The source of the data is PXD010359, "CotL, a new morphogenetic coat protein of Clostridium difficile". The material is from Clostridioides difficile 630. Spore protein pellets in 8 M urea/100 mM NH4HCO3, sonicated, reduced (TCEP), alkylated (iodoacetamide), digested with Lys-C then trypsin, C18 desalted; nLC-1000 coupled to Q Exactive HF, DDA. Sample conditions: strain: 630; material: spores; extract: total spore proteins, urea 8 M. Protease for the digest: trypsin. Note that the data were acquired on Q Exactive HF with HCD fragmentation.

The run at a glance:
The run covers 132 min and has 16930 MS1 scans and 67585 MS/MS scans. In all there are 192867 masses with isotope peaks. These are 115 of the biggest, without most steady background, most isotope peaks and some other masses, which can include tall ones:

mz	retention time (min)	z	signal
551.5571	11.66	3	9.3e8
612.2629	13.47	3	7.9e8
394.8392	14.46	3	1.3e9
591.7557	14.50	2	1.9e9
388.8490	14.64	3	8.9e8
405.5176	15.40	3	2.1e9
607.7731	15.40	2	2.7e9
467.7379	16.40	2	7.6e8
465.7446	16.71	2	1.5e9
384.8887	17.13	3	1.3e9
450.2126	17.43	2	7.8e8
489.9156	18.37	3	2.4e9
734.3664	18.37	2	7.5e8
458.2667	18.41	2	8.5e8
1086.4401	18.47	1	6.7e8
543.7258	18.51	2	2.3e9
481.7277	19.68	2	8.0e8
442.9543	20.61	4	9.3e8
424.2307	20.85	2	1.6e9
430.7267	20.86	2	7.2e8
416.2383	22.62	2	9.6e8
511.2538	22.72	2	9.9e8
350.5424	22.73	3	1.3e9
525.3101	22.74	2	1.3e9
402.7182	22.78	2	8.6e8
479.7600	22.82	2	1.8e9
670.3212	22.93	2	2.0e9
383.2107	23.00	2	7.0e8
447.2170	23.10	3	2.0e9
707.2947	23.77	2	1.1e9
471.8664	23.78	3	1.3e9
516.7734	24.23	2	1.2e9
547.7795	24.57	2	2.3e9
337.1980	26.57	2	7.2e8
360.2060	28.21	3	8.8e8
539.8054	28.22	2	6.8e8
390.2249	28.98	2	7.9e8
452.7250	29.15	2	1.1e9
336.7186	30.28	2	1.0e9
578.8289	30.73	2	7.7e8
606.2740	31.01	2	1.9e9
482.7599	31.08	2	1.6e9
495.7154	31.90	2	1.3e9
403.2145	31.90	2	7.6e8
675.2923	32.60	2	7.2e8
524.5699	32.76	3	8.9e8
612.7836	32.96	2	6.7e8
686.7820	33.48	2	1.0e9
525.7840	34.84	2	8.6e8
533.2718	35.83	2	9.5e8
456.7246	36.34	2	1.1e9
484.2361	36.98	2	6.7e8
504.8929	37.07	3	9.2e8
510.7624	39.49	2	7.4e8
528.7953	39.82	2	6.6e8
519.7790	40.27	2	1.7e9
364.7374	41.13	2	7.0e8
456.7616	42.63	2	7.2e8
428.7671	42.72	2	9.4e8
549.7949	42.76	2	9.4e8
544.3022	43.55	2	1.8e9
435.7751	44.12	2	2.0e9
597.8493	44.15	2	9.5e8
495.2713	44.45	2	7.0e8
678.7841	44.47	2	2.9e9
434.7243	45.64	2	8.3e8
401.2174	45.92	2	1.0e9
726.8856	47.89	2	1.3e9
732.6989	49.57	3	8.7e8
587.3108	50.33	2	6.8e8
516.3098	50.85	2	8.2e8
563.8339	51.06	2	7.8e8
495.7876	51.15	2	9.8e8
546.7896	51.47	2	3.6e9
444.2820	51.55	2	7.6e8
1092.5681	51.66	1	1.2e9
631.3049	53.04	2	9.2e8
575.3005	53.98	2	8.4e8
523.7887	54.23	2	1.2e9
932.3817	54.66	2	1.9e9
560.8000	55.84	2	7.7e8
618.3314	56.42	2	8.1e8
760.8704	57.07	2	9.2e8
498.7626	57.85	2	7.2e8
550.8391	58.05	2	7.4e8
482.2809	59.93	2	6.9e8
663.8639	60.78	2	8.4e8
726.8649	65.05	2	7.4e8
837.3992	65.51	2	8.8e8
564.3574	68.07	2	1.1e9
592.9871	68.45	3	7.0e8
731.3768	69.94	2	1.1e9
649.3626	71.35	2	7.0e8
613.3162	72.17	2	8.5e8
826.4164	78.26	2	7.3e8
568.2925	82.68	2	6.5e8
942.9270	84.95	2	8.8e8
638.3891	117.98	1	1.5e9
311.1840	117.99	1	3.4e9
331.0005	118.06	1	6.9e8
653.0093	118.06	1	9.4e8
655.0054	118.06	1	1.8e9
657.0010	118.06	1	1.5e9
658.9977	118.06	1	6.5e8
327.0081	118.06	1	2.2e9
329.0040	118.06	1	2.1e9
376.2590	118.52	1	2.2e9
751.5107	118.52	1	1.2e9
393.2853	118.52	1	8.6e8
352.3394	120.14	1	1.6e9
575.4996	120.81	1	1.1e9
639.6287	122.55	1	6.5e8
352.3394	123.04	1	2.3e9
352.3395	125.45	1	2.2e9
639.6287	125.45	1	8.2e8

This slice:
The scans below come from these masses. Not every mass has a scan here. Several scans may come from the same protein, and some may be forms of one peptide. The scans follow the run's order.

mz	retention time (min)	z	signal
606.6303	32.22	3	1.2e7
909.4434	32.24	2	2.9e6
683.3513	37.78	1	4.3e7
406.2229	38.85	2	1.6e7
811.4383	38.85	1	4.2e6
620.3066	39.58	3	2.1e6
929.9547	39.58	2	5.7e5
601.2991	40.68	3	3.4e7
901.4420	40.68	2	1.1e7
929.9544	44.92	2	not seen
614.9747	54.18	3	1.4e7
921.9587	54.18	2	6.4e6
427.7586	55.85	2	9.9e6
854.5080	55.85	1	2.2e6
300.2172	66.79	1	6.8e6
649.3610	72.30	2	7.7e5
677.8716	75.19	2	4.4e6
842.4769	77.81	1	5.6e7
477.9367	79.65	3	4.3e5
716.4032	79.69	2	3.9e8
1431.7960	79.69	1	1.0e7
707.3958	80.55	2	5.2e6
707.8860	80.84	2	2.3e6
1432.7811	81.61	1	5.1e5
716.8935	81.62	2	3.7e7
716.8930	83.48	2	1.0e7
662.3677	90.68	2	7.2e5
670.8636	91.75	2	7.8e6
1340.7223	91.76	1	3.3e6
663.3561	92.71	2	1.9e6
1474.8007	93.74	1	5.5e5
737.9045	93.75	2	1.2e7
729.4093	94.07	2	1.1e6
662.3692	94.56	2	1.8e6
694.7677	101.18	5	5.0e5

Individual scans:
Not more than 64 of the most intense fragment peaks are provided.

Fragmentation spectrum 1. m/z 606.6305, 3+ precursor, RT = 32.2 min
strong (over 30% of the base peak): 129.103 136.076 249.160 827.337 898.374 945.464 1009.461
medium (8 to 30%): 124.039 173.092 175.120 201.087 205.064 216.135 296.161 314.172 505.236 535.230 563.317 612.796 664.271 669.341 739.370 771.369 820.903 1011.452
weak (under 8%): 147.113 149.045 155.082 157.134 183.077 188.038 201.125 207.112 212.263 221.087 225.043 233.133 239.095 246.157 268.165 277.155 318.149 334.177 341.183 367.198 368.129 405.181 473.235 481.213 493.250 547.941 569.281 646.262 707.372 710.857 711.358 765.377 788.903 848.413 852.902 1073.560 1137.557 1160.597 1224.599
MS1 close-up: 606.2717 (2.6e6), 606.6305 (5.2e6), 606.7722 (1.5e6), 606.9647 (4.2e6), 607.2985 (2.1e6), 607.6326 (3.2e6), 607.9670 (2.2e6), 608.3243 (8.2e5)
Interpreted peaks:
y1	175.120
y5	563.317
y7	765.377
y9	1009.461
y9^2	505.236
y10	1137.557
y10^2	569.281
y11	1224.599
y11^2	612.796
y12^2	669.341
y14^2	771.369
y15^2	852.902
b2	277.155
b3	334.177
b4	481.213
y8-CH4SO	848.413
y9-CH4SO	945.464
y9-CH4SO^2	473.235
y10-CH4SO	1073.560
y11-CH4SO	1160.597
y14-CH4SO^2	739.370
y15-CH4SO^2	820.903
a2	249.160
internal GM[Oxidation]I	318.149
internal YGM[Oxidation]	368.129
internal GM[Oxidation]IS	405.181
imm. Y	136.076
Peptide: LYGM[Oxidation]ISKPM[Oxidation]SDTSTVR (0.99)
Source protein: Peroxiredoxin (cotE, Q18BV5)

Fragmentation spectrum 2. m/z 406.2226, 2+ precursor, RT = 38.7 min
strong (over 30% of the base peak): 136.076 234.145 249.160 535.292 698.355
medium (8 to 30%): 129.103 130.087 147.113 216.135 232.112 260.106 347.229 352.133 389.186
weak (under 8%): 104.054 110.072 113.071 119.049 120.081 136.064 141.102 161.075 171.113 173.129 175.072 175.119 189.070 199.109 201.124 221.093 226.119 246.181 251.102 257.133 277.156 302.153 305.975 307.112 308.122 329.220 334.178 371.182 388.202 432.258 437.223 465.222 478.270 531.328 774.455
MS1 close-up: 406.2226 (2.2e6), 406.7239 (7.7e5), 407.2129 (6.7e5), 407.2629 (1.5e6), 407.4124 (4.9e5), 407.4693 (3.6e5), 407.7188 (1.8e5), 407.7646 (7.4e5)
Interpreted peaks:
y1	147.113
y2	234.145
y3	347.229
y4	478.270
y5	535.292
y6	698.355
b2	277.156
b3	334.178
b4	465.222
y1-H2O	129.103
y1-NH3	130.087
y2-H2O	216.135
y3-H2O	329.220
a2	249.160
a4	437.223
internal GM-CO	161.075
internal IS-CO	173.129
internal GM	189.070
internal IS	201.124
internal YG	221.093
internal GMI	302.153
internal YGM	352.133
internal GMIS	389.186
imm. M	104.054
imm. Y	136.076
Peptide: LYGMISK (0.99)
Source protein: Peroxiredoxin (cotE, Q18BV5)

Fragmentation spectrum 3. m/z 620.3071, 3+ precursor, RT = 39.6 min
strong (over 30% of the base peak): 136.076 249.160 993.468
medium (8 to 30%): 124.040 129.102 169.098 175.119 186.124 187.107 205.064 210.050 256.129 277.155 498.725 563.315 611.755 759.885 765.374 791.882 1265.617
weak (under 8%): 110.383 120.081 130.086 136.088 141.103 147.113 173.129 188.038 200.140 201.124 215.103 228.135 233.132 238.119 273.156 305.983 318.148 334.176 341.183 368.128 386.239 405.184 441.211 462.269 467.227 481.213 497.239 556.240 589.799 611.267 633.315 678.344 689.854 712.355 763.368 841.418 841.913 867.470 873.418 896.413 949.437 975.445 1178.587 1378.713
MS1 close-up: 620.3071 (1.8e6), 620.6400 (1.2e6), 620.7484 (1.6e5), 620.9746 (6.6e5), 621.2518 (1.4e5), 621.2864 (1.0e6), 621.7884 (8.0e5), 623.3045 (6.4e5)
Against scan 1, this peptide measures about 41.03 Da heavier. Shared peaks include scan 1's b2, b3, b4, y1, y5 and y7. Moved by the same mass, divided by the ion's charge: scan 1's y10 to 1178.587, y10^2 to 589.799, y11 to 1265.617, y11^2 to 633.315, y12^2 to 689.854.
Interpreted peaks:
y1	175.119
y4	462.269
y5	563.315
y6	678.344
y7	765.374
y8	896.413
y9	993.468
y9^2	497.239
y10	1178.587
y10^2	589.799
y11	1265.617
y11^2	633.315
y12	1378.713
y12^2	689.854
y13^2	763.368
y14^2	791.882
y15^2	873.418
b2	277.155
b3	334.176
b4	481.213
y5-H2O^2	273.156
y14-CH4SO^2	759.885
y15-CH4SO^2	841.418
a2	249.160
internal IS-CO	173.129
internal IS	201.124
internal GM[Oxidation]	205.064
internal GM[Oxidation]I	318.148
internal YGM[Oxidation]	368.128
internal ISK[Carbamidomethyl]	386.239
internal GM[Oxidation]IS	405.184
imm. Y	136.076
y15-CH4SO^2+i	841.913
Peptide: LYGM[Oxidation]ISK[Carbamidomethyl]PMSDTSTVR (0.90)
Source protein: Peroxiredoxin (cotE, Q18BV5)

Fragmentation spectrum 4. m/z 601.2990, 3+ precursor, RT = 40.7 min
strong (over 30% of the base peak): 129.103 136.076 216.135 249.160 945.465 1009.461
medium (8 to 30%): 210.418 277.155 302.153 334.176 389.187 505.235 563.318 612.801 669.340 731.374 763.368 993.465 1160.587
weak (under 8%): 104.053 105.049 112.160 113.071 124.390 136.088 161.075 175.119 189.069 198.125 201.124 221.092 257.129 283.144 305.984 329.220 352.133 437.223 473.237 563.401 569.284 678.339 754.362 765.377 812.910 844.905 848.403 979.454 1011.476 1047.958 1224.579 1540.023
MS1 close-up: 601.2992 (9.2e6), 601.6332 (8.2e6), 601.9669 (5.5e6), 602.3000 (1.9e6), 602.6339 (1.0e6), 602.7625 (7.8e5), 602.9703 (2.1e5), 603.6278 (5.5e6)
Compared with scan 1, this peptide measures about 15.99 Da lighter. Recurring here: scan 1's y5, y7, y9, y9^2, y10^2, y11, y11^2 and y12^2. Shifted by that mass, divided by the ion's charge: scan 1's y14^2 to 763.368, y15^2 to 844.905.
Interpreted peaks:
y1	175.119
y5	563.318
y6	678.339
y7	765.377
y9	1009.461
y9^2	505.235
y10^2	569.284
y11	1224.579
y11^2	612.801
y12^2	669.340
y14^2	763.368
y15^2	844.905
b2	277.155
b3	334.176
y9-CH4SO	945.465
y9-CH4SO^2	473.237
y11-CH4SO	1160.587
y14-CH4SO^2	731.374
y14-H2O^2	754.362
y15-CH4SO^2	812.910
a2	249.160
internal GM-CO	161.075
internal GM	189.069
internal SK-H2O	198.125
internal IS	201.124
internal SK	216.135
internal YG	221.092
internal GMI	302.153
internal ISK	329.220
internal YGM	352.133
internal GMIS	389.187
imm. M	104.053
imm. Y	136.076
Peptide: LYGMISKPM[Oxidation]SDTSTVR (0.99)
Source protein: Peroxiredoxin (cotE, Q18BV5)

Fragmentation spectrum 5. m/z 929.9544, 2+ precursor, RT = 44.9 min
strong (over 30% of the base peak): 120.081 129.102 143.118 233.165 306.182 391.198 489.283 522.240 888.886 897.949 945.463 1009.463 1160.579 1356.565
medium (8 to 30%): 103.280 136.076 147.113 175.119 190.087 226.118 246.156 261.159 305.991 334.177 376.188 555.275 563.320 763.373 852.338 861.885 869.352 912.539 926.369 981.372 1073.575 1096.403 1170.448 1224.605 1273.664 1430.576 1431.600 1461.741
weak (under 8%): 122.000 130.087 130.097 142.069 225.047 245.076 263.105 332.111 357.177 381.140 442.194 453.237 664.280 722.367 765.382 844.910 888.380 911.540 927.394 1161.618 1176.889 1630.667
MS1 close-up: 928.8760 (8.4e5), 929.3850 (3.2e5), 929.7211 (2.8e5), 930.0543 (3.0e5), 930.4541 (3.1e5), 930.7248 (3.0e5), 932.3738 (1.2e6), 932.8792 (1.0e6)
Same neutral mass as scan 3, in a different charge state, but 5 min later. A modification may sit on another residue here, which would move the fragments between the two sites. The peaks in common include that scan's y1, y5 and y7.
Interpreted peaks:
y1	175.119
y5	563.320
y7	765.382
y9	1009.463
y11	1224.605
y14^2	763.373
y15^2	844.910
b2	334.177
b3	391.198
b4	522.240
b6	722.367
y9-CH4SO	945.463
y14-CH4SO	1461.741
a1	143.118
a2	306.182
imm. Y	136.076
Peptide: [Carbamidomethyl]-LYGMISKPM[Oxidation]SDTSTVR (0.85)
Source protein: Peroxiredoxin (cotE, Q18BV5)

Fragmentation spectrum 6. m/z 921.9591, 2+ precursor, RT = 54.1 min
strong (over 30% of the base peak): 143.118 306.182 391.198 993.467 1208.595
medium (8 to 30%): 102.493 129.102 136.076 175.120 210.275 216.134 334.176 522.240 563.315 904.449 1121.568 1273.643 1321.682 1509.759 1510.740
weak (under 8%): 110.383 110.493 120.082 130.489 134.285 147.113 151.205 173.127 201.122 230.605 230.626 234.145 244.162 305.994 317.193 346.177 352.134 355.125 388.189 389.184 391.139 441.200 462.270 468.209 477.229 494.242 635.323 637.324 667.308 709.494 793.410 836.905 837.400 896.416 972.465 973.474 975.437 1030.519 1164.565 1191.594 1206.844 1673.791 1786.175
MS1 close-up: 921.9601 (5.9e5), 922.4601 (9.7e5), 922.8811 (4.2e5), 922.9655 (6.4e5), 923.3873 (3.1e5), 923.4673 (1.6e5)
Relative to scan 5, the neutral mass is about 15.99 Da lighter. Shared peaks include that scan's b2, b3, b4, y1 and y5. Moved by the same mass, divided by the ion's charge: that scan's y9 to 993.467, y11 to 1208.595, y15^2 to 836.905.
Interpreted peaks:
y1	175.120
y4	462.270
y5	563.315
y8	896.416
y9	993.467
y10	1121.568
y11	1208.595
y12	1321.682
y15^2	836.905
b2	334.176
b3	391.198
b4	522.240
b5	635.323
a1	143.118
a2	306.182
a4	494.242
internal IS	201.122
internal SK	216.134
internal YGM	352.134
internal GMIS	389.184
imm. Y	136.076
y15^2+i	837.400
Peptide: [Carbamidomethyl]-LYGMISKPMSDTSTVR (0.90)
Source protein: Peroxiredoxin (cotE, Q18BV5)

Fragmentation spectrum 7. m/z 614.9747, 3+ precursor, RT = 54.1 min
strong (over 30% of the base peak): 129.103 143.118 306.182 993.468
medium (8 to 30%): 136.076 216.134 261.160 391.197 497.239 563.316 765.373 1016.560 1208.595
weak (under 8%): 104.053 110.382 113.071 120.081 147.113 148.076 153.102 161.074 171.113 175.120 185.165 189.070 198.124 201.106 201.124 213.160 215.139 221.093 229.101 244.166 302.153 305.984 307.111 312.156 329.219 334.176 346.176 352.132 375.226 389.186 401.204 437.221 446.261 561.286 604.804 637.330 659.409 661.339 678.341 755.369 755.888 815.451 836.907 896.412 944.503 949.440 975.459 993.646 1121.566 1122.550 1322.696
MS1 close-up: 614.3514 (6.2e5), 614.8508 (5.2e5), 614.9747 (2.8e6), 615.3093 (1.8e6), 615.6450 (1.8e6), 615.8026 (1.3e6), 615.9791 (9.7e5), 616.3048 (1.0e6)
Same neutral mass as scan 6, in a different charge state and at about the same time. Recurring here: scan 6's b3, y1, y5, y8, y9, y10, y11 and y15^2.
Interpreted peaks:
y1	175.120
y5	563.316
y6	678.341
y7	765.373
y8	896.412
y9	993.468
y9^2	497.239
y10	1121.566
y10^2	561.286
y11	1208.595
y11^2	604.804
y12^2	661.339
y14^2	755.369
y15^2	836.907
b1	171.113
b2	334.176
b3	391.197
y9-H2O	975.459
a1	143.118
a2	306.182
internal GM-CO	161.074
internal GM	189.070
internal SK-H2O	198.124
internal PM-CO	201.106
internal IS	201.124
internal SK	216.134
internal YG	221.093
internal PM	229.101
internal GMI	302.153
internal ISK	329.219
internal YGM	352.132
internal GMIS	389.186
imm. M	104.053
imm. Y	136.076
Peptide: [Carbamidomethyl]-LYGMISKPMSDTSTVR (0.85)
Source protein: Peroxiredoxin (cotE, Q18BV5)

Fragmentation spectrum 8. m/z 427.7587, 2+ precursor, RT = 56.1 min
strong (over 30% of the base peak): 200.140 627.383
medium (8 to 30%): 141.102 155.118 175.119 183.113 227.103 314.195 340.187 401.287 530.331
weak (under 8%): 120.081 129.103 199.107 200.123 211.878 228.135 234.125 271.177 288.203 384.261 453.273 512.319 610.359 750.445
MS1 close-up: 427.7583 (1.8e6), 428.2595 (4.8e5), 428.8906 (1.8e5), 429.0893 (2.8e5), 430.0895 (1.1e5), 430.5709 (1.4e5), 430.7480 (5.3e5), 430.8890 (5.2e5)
Interpreted peaks:
y1	175.119
y2	288.203
y3	401.287
y4	530.331
y5	627.383
y5^2	314.195
b2	228.135
y2-NH3	271.177
y3-NH3	384.261
y4-H2O	512.319
y5-NH3	610.359
a2	200.140
internal PE-CO	199.107
internal PE	227.103
internal IPE	340.187
internal IPEI	453.273
Peptide: NIPEILR (0.99)
Source protein: Peroxiredoxin (cotE, Q18BV5)

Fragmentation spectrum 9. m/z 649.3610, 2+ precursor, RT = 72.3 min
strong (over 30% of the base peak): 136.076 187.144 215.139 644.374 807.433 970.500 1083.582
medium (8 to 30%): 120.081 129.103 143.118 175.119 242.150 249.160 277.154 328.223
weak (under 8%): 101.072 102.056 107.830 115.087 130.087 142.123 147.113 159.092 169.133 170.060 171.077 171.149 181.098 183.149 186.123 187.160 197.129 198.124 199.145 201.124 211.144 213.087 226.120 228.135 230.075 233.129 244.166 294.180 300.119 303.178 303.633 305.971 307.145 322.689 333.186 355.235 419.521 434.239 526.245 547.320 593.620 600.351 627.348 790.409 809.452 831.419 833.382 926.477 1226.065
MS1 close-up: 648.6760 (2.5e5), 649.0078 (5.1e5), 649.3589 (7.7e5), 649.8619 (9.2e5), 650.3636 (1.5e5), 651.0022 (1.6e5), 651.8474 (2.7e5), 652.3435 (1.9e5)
Interpreted peaks:
y1	175.119
y3	333.186
y4	434.239
y5	547.320
y6	644.374
y6^2	322.689
y7	807.433
y8	970.500
y9	1083.582
b2	215.139
b3	328.223
y6-NH3	627.348
y7-NH3	790.409
b2-H2O	197.129
a2	187.144
internal PL-CO	183.149
internal PL	211.144
internal LY-CO	249.160
internal LY	277.154
imm. Y	136.076
Peptide: TILYYPLTTGR (0.99)
Source protein: Peroxiredoxin (cotE, Q18BV5)

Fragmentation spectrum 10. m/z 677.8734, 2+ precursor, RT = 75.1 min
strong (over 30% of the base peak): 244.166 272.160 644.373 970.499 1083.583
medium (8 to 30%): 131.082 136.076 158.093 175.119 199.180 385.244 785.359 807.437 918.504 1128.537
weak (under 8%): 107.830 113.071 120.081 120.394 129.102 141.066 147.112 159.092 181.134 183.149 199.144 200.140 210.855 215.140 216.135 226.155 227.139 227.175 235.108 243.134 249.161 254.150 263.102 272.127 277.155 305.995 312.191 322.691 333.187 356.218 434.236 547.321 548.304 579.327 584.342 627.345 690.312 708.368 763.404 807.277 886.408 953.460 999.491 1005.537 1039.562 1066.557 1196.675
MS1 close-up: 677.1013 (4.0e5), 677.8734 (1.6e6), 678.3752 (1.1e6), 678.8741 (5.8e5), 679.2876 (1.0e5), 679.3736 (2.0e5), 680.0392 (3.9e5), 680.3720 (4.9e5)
Compared with scan 9, this peptide measures about 57.02 Da heavier. The peaks in common include that scan's y3, y4, y5, y6, y6^2, y7, y8 and y9. Shifted by that mass: scan 9's b2 to 272.160, b3 to 385.244.
Interpreted peaks:
y1	175.119
y3	333.187
y4	434.236
y5	547.321
y6	644.373
y6^2	322.691
y7	807.437
y8	970.499
y9	1083.583
y10	1196.675
b2	272.160
b3	385.244
b4	548.304
y1-NH3	158.093
y6-NH3	627.345
y9-NH3	1066.557
b2-H2O	254.150
a1	131.082
a2	244.166
internal IL-CO	199.180
internal LT	215.140
internal IL	227.175
internal LY-CO	249.161
internal LY	277.155
internal PLT	312.191
imm. Y	136.076
Peptide: [Carbamidomethyl]-TILYYPLTTGR (0.80)
Source protein: Peroxiredoxin (cotE, Q18BV5), if the peptide is right

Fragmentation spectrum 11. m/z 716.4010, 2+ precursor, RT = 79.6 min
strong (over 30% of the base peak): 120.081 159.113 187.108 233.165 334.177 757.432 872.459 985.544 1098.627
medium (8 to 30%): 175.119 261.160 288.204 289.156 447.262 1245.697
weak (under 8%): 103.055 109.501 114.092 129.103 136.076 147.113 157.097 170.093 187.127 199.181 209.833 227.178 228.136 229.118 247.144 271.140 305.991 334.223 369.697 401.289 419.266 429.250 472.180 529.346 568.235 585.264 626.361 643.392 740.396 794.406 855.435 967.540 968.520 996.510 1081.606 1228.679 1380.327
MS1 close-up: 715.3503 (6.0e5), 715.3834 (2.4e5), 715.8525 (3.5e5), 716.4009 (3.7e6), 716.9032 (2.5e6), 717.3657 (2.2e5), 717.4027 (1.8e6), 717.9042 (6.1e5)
Interpreted peaks:
y1	175.119
y2	288.204
y3	401.289
y4	529.346
y5	643.392
y6	757.432
y7	872.459
y8	985.544
y9	1098.627
y10	1245.697
b2	187.108
b3	334.177
b4	447.262
y5-NH3	626.361
y7-NH3	855.435
y8-H2O	967.540
y8-NH3	968.520
y9-NH3	1081.606
y10-NH3	1228.679
b4-H2O	429.250
a2	159.113
a4	419.266
internal II-CO	199.181
internal II	227.178
internal ID	229.118
internal FI-CO	233.165
internal VF	247.144
internal FI	261.160
internal DNNQ	472.180
imm. F	120.081
Peptide: SVFIIDNNQILR (0.99)
Source protein: Peroxiredoxin (cotE, Q18BV5)

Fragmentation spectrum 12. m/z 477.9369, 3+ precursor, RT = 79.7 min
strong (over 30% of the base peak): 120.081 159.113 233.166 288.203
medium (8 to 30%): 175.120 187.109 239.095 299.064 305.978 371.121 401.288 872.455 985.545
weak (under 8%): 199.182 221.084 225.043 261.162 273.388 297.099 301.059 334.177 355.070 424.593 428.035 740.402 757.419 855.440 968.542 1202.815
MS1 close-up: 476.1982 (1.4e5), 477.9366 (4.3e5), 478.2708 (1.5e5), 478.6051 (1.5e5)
Same neutral mass as scan 11, in a different charge state and at about the same time. The peaks in common include that scan's b2, b3, y1, y2, y3, y7 and y8.
Interpreted peaks:
y1	175.120
y2	288.203
y3	401.288
y7	872.455
y8	985.545
b2	187.109
b3	334.177
y6-NH3	740.402
y7-NH3	855.440
a2	159.113
internal FI-CO	233.166
internal FI	261.162
imm. F	120.081
Peptide: SVFIIDNNQILR (0.99)
Source protein: Peroxiredoxin (cotE, Q18BV5)

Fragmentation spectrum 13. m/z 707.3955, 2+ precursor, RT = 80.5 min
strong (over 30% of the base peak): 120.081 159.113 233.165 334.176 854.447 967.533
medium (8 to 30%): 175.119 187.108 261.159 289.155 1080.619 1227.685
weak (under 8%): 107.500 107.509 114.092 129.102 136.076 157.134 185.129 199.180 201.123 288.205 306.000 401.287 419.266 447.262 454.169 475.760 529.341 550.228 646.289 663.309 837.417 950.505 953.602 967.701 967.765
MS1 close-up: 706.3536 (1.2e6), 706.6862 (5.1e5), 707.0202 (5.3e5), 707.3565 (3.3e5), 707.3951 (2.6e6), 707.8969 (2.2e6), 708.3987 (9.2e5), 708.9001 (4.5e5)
Compared with scan 11, the neutral mass is about 18.01 Da lighter. Recurring here: scan 11's b2, b3, b4, y1, y2, y3 and y4. Shifted by that mass: scan 11's y7 to 854.447, y8 to 967.533, y9 to 1080.619, y10 to 1227.685.
Interpreted peaks:
y1	175.119
y2	288.205
y3	401.287
y4	529.341
y7	854.447
y8	967.533
y9	1080.619
y10	1227.685
b2	187.108
b3	334.176
b4	447.262
y7-NH3	837.417
y8-NH3	950.505
y8-NH3^2	475.760
a2	159.113
a4	419.266
internal FI-CO	233.165
internal FI	261.159
internal D[Dehydrated]NNQ	454.169
imm. F	120.081
Peptide: SVFIID[Dehydrated]NNQILR (0.85)
Source protein: Peroxiredoxin (cotE, Q18BV5)

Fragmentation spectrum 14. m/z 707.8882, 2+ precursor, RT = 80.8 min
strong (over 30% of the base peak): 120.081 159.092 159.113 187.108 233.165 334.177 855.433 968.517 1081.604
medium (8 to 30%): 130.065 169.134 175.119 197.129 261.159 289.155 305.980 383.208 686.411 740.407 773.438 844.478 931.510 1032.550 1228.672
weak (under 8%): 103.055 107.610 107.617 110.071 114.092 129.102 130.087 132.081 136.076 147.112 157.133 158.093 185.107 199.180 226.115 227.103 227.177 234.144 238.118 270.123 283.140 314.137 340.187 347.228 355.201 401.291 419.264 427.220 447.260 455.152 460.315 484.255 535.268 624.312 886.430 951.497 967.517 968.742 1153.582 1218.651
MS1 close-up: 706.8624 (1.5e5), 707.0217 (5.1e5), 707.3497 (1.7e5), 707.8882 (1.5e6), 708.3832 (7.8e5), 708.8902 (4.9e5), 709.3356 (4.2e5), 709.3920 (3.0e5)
Interpreted peaks:
y1	175.119
y3	401.291
y6	740.407
y7	855.433
y8	968.517
y9	1081.604
y10	1228.672
b2	187.108
b3	334.177
b4	447.260
b8	886.430
y1-NH3	158.093
y8-NH3	951.497
a2	159.113
a4	419.264
internal II-CO	199.180
internal II	227.177
internal FI-CO	233.165
internal FI	261.159
internal DN[Ammonia-loss]NQ	455.152
imm. F	120.081
Peptide: SVFIIDN[Ammonia-loss]NQILR (0.35); alternatively SVFIIDNN[Ammonia-loss]QILR (0.35)
The site of the modification is ambiguous.
Source protein: Peroxiredoxin (cotE, Q18BV5), if the peptide is right

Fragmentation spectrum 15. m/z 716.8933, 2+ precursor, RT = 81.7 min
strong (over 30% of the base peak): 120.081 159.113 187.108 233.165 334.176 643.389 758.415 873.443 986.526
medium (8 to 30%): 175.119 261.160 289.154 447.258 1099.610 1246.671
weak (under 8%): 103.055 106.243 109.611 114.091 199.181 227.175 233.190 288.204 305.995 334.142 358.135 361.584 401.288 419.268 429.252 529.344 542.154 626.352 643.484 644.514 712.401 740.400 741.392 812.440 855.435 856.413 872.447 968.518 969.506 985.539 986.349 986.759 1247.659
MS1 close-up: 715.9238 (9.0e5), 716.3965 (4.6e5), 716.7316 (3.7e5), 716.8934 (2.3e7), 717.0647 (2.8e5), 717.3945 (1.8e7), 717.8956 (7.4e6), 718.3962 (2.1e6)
Compared with scan 12, the neutral mass is about 0.98 Da heavier. Recurring here: scan 12's b2, b3, y1, y2 and y3. Moved by the same mass: that scan's y7 to 873.443, y8 to 986.526.
Interpreted peaks:
y1	175.119
y2	288.204
y3	401.288
y4	529.344
y5	643.389
y6	758.415
y7	873.443
y8	986.526
y9	1099.610
y10	1246.671
b2	187.108
b3	334.176
b4	447.258
y6-NH3	741.392
y7-H2O	855.435
y7-NH3	856.413
y8-H2O	968.518
y8-NH3	969.506
b4-H2O	429.252
a2	159.113
a4	419.268
internal II-CO	199.181
internal II	227.175
internal FI-CO	233.165
internal FI	261.160
internal N[Deamidated]NQ	358.135
imm. F	120.081
Peptide: SVFIIDN[Deamidated]NQILR (0.98)
Source protein: Peroxiredoxin (cotE, Q18BV5)

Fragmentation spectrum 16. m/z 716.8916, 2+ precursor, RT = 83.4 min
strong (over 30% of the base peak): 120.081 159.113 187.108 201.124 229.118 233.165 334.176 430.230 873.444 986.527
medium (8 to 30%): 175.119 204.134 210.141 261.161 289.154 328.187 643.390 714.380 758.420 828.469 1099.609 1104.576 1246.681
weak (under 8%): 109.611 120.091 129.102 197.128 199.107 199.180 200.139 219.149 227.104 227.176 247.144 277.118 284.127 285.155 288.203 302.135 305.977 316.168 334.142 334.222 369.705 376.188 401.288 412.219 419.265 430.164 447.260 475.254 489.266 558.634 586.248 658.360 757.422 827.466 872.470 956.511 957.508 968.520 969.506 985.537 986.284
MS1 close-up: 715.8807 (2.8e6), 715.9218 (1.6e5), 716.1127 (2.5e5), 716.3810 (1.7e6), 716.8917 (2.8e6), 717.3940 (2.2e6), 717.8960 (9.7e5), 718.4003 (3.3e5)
The same precursor as scan 15, but 2 min later. Shared peaks include scan 15's y2, y3, y5, y6, y7, y8, y9 and y10.
Interpreted peaks:
y1	175.119
y2	288.203
y3	401.288
y5	643.390
y6	758.420
y7	873.444
y8	986.527
y9	1099.609
y10	1246.681
b2	187.108
b3	334.176
b4	447.260
y8-H2O	968.520
y8-NH3	969.506
b3-H2O	316.168
a2	159.113
a4	419.265
internal II-CO	199.180
internal ID-CO	201.124
internal VF-CO	219.149
internal II	227.176
internal ID	229.118
internal FI-CO	233.165
internal VF	247.144
internal FI	261.161
imm. F	120.081
Peptide: SVFIIDN[Deamidated]NQILR (0.98)
Source protein: Peroxiredoxin (cotE, Q18BV5)

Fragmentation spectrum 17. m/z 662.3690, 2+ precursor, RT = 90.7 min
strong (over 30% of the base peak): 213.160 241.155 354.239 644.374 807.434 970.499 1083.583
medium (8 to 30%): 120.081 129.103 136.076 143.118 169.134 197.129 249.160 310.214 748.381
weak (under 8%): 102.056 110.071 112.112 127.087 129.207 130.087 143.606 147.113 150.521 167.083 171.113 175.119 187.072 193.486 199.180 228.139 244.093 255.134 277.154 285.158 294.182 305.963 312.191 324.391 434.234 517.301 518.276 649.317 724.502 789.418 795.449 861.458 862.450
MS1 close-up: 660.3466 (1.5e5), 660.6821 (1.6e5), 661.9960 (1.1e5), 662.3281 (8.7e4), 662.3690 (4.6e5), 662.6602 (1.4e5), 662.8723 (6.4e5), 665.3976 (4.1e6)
Relative to scan 9, the neutral mass is about 26.02 Da heavier. The peaks in common include scan 9's y1, y4, y6, y7, y8 and y9. Shifted by that mass: scan 9's b2 to 241.155, b3 to 354.239.
Interpreted peaks:
y1	175.119
y4	434.234
y6	644.374
y7	807.434
y8	970.499
y9	1083.583
b2	241.155
b3	354.239
b4	517.301
y7-H2O	789.418
a2	213.160
internal LY-CO	249.160
internal LY	277.154
internal PLT-H2O	294.182
internal PLT	312.191
imm. Y	136.076
Peptide: [Delta:H(2)C(2)]-TILYYPLTTGR (0.65)
Source protein: Peroxiredoxin (cotE, Q18BV5), if the peptide is right

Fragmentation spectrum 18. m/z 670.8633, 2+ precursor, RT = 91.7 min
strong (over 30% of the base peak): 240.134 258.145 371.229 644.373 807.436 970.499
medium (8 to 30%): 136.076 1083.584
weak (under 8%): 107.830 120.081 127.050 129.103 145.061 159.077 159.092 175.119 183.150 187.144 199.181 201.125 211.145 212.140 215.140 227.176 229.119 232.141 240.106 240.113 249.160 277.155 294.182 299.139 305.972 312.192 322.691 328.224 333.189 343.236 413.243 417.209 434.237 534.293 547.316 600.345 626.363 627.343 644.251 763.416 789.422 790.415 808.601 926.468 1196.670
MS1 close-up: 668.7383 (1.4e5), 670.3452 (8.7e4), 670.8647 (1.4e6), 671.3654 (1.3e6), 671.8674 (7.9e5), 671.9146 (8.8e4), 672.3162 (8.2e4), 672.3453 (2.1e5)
Compared with scan 9, this peptide measures about 43.00 Da heavier. Shared peaks include that scan's y3, y4, y5, y6, y6^2, y7, y8 and y9. Shifted by that mass: scan 9's b2 to 258.145, b3 to 371.229.
Interpreted peaks:
y1	175.119
y2	232.141
y3	333.189
y4	434.237
y5	547.316
y6	644.373
y6^2	322.691
y7	807.436
y8	970.499
y9	1083.584
y10	1196.670
b1	145.061
b2	258.145
b3	371.229
b4	534.293
y4-NH3	417.209
y6-H2O	626.363
y6-NH3	627.343
y7-H2O	789.422
y7-NH3	790.415
b2-H2O	240.134
a3	343.236
internal TG	159.077
internal PL-CO	183.150
internal LT-CO	187.144
internal IL-CO	199.181
internal PL	211.145
internal LT	215.140
internal IL	227.176
internal LY-CO	249.160
internal LY	277.155
internal PLT-H2O	294.182
internal PLT	312.192
internal PLTT	413.243
imm. Y	136.076
Peptide: [Carbamyl]-TILYYPLTTGR (0.90)
Source protein: Peroxiredoxin (cotE, Q18BV5)

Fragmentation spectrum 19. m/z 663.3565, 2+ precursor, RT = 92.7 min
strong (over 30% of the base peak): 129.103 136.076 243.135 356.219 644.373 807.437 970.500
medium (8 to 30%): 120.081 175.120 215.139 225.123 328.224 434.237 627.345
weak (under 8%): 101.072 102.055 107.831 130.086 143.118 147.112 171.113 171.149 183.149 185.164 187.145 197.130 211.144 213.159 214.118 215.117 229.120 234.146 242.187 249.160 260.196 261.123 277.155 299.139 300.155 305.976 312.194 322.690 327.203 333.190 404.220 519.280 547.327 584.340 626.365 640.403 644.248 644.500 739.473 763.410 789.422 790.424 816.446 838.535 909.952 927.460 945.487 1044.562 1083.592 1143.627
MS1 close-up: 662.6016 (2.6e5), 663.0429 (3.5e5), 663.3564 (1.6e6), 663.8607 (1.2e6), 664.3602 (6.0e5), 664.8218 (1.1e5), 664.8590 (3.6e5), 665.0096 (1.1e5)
Against scan 9, the neutral mass is about 27.99 Da heavier. Shared peaks include that scan's y3, y4, y5, y6, y6^2, y7, y8 and y9. Shifted by that mass: scan 9's b2 to 243.135, b3 to 356.219.
Interpreted peaks:
y1	175.120
y3	333.190
y4	434.237
y5	547.327
y6	644.373
y6^2	322.690
y7	807.437
y7^2	404.220
y8	970.500
y9	1083.592
b2	243.135
b3	356.219
b4	519.280
y2-NH3	215.117
y6-H2O	626.365
y6-NH3	627.345
y7-H2O	789.422
b2-H2O	225.123
a1	102.055
a2	215.139
a3	328.224
internal PL-CO	183.149
internal PL	211.144
internal LY-CO	249.160
internal YP	261.123
internal LY	277.155
internal PLT	312.194
imm. Y	136.076
Peptide: [Formyl]-TILYYPLTTGR (0.90)
Source protein: Peroxiredoxin (cotE, Q18BV5)

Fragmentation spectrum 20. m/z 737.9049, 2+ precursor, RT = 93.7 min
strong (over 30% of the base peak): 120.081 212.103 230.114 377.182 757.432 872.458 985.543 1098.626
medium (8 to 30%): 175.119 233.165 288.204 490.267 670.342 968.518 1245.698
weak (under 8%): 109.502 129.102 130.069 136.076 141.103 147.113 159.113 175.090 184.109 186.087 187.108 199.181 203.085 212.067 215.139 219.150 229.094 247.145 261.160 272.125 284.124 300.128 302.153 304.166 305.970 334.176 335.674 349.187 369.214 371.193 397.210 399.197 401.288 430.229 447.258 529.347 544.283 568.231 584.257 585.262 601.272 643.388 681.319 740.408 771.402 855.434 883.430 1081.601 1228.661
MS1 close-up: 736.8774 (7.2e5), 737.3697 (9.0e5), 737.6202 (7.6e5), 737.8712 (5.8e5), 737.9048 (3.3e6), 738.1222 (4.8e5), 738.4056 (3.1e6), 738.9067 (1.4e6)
Compared with scan 12, the neutral mass is about 43.01 Da heavier. The peaks in common include scan 12's y1, y2, y3, y7 and y8. Shifted by that mass: scan 12's b2 to 230.114, b3 to 377.182.
Interpreted peaks:
y1	175.119
y2	288.204
y3	401.288
y4	529.347
y5	643.388
y6	757.432
y7	872.458
y8	985.543
y9	1098.626
y10	1245.698
b2	230.114
b3	377.182
b4	490.267
y6-NH3	740.408
y7-NH3	855.434
y8-NH3	968.518
y9-NH3	1081.601
y10-NH3	1228.661
b2-H2O	212.103
a3	349.187
internal VF-CO	219.150
internal NN	229.094
internal FI-CO	233.165
internal VF	247.145
internal FI	261.160
imm. F	120.081
Peptide: [Carbamyl]-SVFIIDNNQILR (0.90)
Source protein: Peroxiredoxin (cotE, Q18BV5)

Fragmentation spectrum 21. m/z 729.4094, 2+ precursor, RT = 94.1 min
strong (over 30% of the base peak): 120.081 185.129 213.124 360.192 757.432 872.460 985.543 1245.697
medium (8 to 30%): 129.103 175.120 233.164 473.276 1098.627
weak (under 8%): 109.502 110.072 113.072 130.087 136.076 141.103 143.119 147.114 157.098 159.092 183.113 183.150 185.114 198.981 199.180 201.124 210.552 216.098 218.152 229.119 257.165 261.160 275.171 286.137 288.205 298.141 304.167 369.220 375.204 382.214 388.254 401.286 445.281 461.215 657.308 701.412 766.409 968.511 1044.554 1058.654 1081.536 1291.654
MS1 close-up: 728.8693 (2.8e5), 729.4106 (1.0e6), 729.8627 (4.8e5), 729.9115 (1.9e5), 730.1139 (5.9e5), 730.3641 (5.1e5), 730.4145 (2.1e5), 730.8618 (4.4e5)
Against scan 12, this peptide measures about 26.02 Da heavier. Recurring here: scan 12's y1, y2, y3, y7 and y8. Moved by the same mass: scan 12's b2 to 213.124, b3 to 360.192.
Interpreted peaks:
y1	175.120
y2	288.205
y3	401.286
y6	757.432
y7	872.460
y8	985.543
y9	1098.627
y10	1245.697
b2	213.124
b3	360.192
b4	473.276
y8-NH3	968.511
a2	185.129
a4	445.281
internal ID-CO	201.124
internal ID	229.119
internal FI-CO	233.164
internal FI	261.160
imm. F	120.081
Peptide: [Delta:H(2)C(2)]-SVFIIDNNQILR (0.80)
Source protein: Peroxiredoxin (cotE, Q18BV5), if the peptide is right

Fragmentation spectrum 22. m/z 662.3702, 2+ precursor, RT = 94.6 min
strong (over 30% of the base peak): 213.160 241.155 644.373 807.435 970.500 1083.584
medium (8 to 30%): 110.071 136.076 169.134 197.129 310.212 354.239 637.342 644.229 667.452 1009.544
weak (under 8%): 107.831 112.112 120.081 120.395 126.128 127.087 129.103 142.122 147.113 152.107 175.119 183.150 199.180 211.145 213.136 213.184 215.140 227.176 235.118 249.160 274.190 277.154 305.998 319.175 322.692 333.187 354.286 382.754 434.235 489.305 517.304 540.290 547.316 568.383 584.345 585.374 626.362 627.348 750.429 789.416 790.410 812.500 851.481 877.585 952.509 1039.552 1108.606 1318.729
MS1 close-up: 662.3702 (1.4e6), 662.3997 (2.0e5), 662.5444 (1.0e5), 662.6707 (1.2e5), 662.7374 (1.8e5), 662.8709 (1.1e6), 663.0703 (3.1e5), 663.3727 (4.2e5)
Against scan 9, this peptide measures about 26.02 Da heavier. Shared peaks include scan 9's y3, y4, y5, y6, y6^2, y7, y8 and y9. Shifted by that mass: scan 9's b2 to 241.155, b3 to 354.239.
Interpreted peaks:
y1	175.119
y3	333.187
y4	434.235
y5	547.316
y6	644.373
y6^2	322.692
y7	807.435
y8	970.500
y9	1083.584
b2	241.155
b3	354.239
b4	517.304
y6-H2O	626.362
y6-NH3	627.348
y7-NH3	790.410
a2	213.160
a4	489.305
internal PL-CO	183.150
internal LT-H2O	197.129
internal IL-CO	199.180
internal PL	211.145
internal LT	215.140
internal IL	227.176
internal LY-CO	249.160
internal LY	277.154
imm. Y	136.076
Peptide: [Delta:H(2)C(2)]-TILYYPLTTGR (0.80)
Source protein: Peroxiredoxin (cotE, Q18BV5), if the peptide is right

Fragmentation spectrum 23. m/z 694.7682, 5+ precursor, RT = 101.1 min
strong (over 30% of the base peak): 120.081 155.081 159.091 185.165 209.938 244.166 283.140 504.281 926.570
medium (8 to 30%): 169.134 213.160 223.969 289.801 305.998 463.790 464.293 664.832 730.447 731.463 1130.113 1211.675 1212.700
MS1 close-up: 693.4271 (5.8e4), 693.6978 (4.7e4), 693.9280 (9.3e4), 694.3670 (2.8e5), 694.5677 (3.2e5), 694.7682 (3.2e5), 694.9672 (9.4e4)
Interpreted peaks:
y2	244.166
y4	504.281
y6	730.447
y8	926.570
y8^2	463.790
y11	1211.675
b2	213.160
b12^2	664.832
a2	185.165
internal PG	155.081
internal PAN	283.140
imm. F	120.081
imm. W	159.091
y8^2+i	464.293
Peptide: IVDALQTSDRDNIVTPANWFPGMPVILPYPK with an M+2 precursor (0.60)
Source protein: Peroxiredoxin (cotE, Q18BV5), if the peptide is right

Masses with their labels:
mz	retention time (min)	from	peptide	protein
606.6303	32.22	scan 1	LYGM[Oxidation]ISKPM[Oxidation]SDTSTVR	cotE
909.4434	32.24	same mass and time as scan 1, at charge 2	LYGM[Oxidation]ISKPM[Oxidation]SDTSTVR	cotE
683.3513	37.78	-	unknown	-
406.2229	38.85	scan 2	LYGMISK	cotE
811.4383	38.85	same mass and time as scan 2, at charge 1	LYGMISK	cotE
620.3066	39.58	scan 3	LYGM[Oxidation]ISK[Carbamidomethyl]PMSDTSTVR	cotE
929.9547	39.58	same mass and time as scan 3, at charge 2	LYGM[Oxidation]ISK[Carbamidomethyl]PMSDTSTVR	cotE
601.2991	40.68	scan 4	LYGMISKPM[Oxidation]SDTSTVR	cotE
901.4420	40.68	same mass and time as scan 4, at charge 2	LYGMISKPM[Oxidation]SDTSTVR	cotE
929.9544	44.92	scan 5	[Carbamidomethyl]-LYGMISKPM[Oxidation]SDTSTVR	cotE
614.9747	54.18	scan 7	[Carbamidomethyl]-LYGMISKPMSDTSTVR	cotE
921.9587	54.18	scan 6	[Carbamidomethyl]-LYGMISKPMSDTSTVR	cotE
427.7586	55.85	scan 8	NIPEILR	cotE
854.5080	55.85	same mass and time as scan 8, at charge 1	NIPEILR	cotE
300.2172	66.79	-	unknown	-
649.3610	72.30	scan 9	TILYYPLTTGR	cotE
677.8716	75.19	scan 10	[Carbamidomethyl]-TILYYPLTTGR (uncertain)	cotE, if the peptide is right
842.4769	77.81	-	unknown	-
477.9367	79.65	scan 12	SVFIIDNNQILR	cotE
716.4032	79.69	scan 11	SVFIIDNNQILR	cotE
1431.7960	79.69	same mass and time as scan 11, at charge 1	SVFIIDNNQILR	cotE
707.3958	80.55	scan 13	SVFIID[Dehydrated]NNQILR	cotE
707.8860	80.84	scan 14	SVFIIDN[Ammonia-loss]NQILR (only a guess)	cotE, if the peptide is right
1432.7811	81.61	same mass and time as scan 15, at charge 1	SVFIIDN[Deamidated]NQILR	cotE
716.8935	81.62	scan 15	SVFIIDN[Deamidated]NQILR	cotE
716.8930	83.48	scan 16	SVFIIDN[Deamidated]NQILR	cotE
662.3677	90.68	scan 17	[Delta:H(2)C(2)]-TILYYPLTTGR (uncertain)	cotE, if the peptide is right
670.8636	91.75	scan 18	[Carbamyl]-TILYYPLTTGR	cotE
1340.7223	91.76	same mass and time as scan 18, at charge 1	[Carbamyl]-TILYYPLTTGR	cotE
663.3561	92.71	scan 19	[Formyl]-TILYYPLTTGR	cotE
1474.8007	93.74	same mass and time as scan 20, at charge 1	[Carbamyl]-SVFIIDNNQILR	cotE
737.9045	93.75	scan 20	[Carbamyl]-SVFIIDNNQILR	cotE
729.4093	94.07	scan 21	[Delta:H(2)C(2)]-SVFIIDNNQILR (uncertain)	cotE, if the peptide is right
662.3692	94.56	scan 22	[Delta:H(2)C(2)]-TILYYPLTTGR (uncertain)	cotE, if the peptide is right
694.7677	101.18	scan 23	IVDALQTSDRDNIVTPANWFPGMPVILPYPK with an M+2 precursor (uncertain)	cotE, if the peptide is right

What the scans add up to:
- Scans 1, 2, 3, 4, 5, 6, 7, 8, 9, 11, 12, 13, 15, 16, 18, 19 and 20: 5 peptides of Peroxiredoxin (cotE, Q18BV5). These scans cover residues 111-156 of its 712 residues. Scans 10, 14, 17, 21, 22 and 23 may belong here too.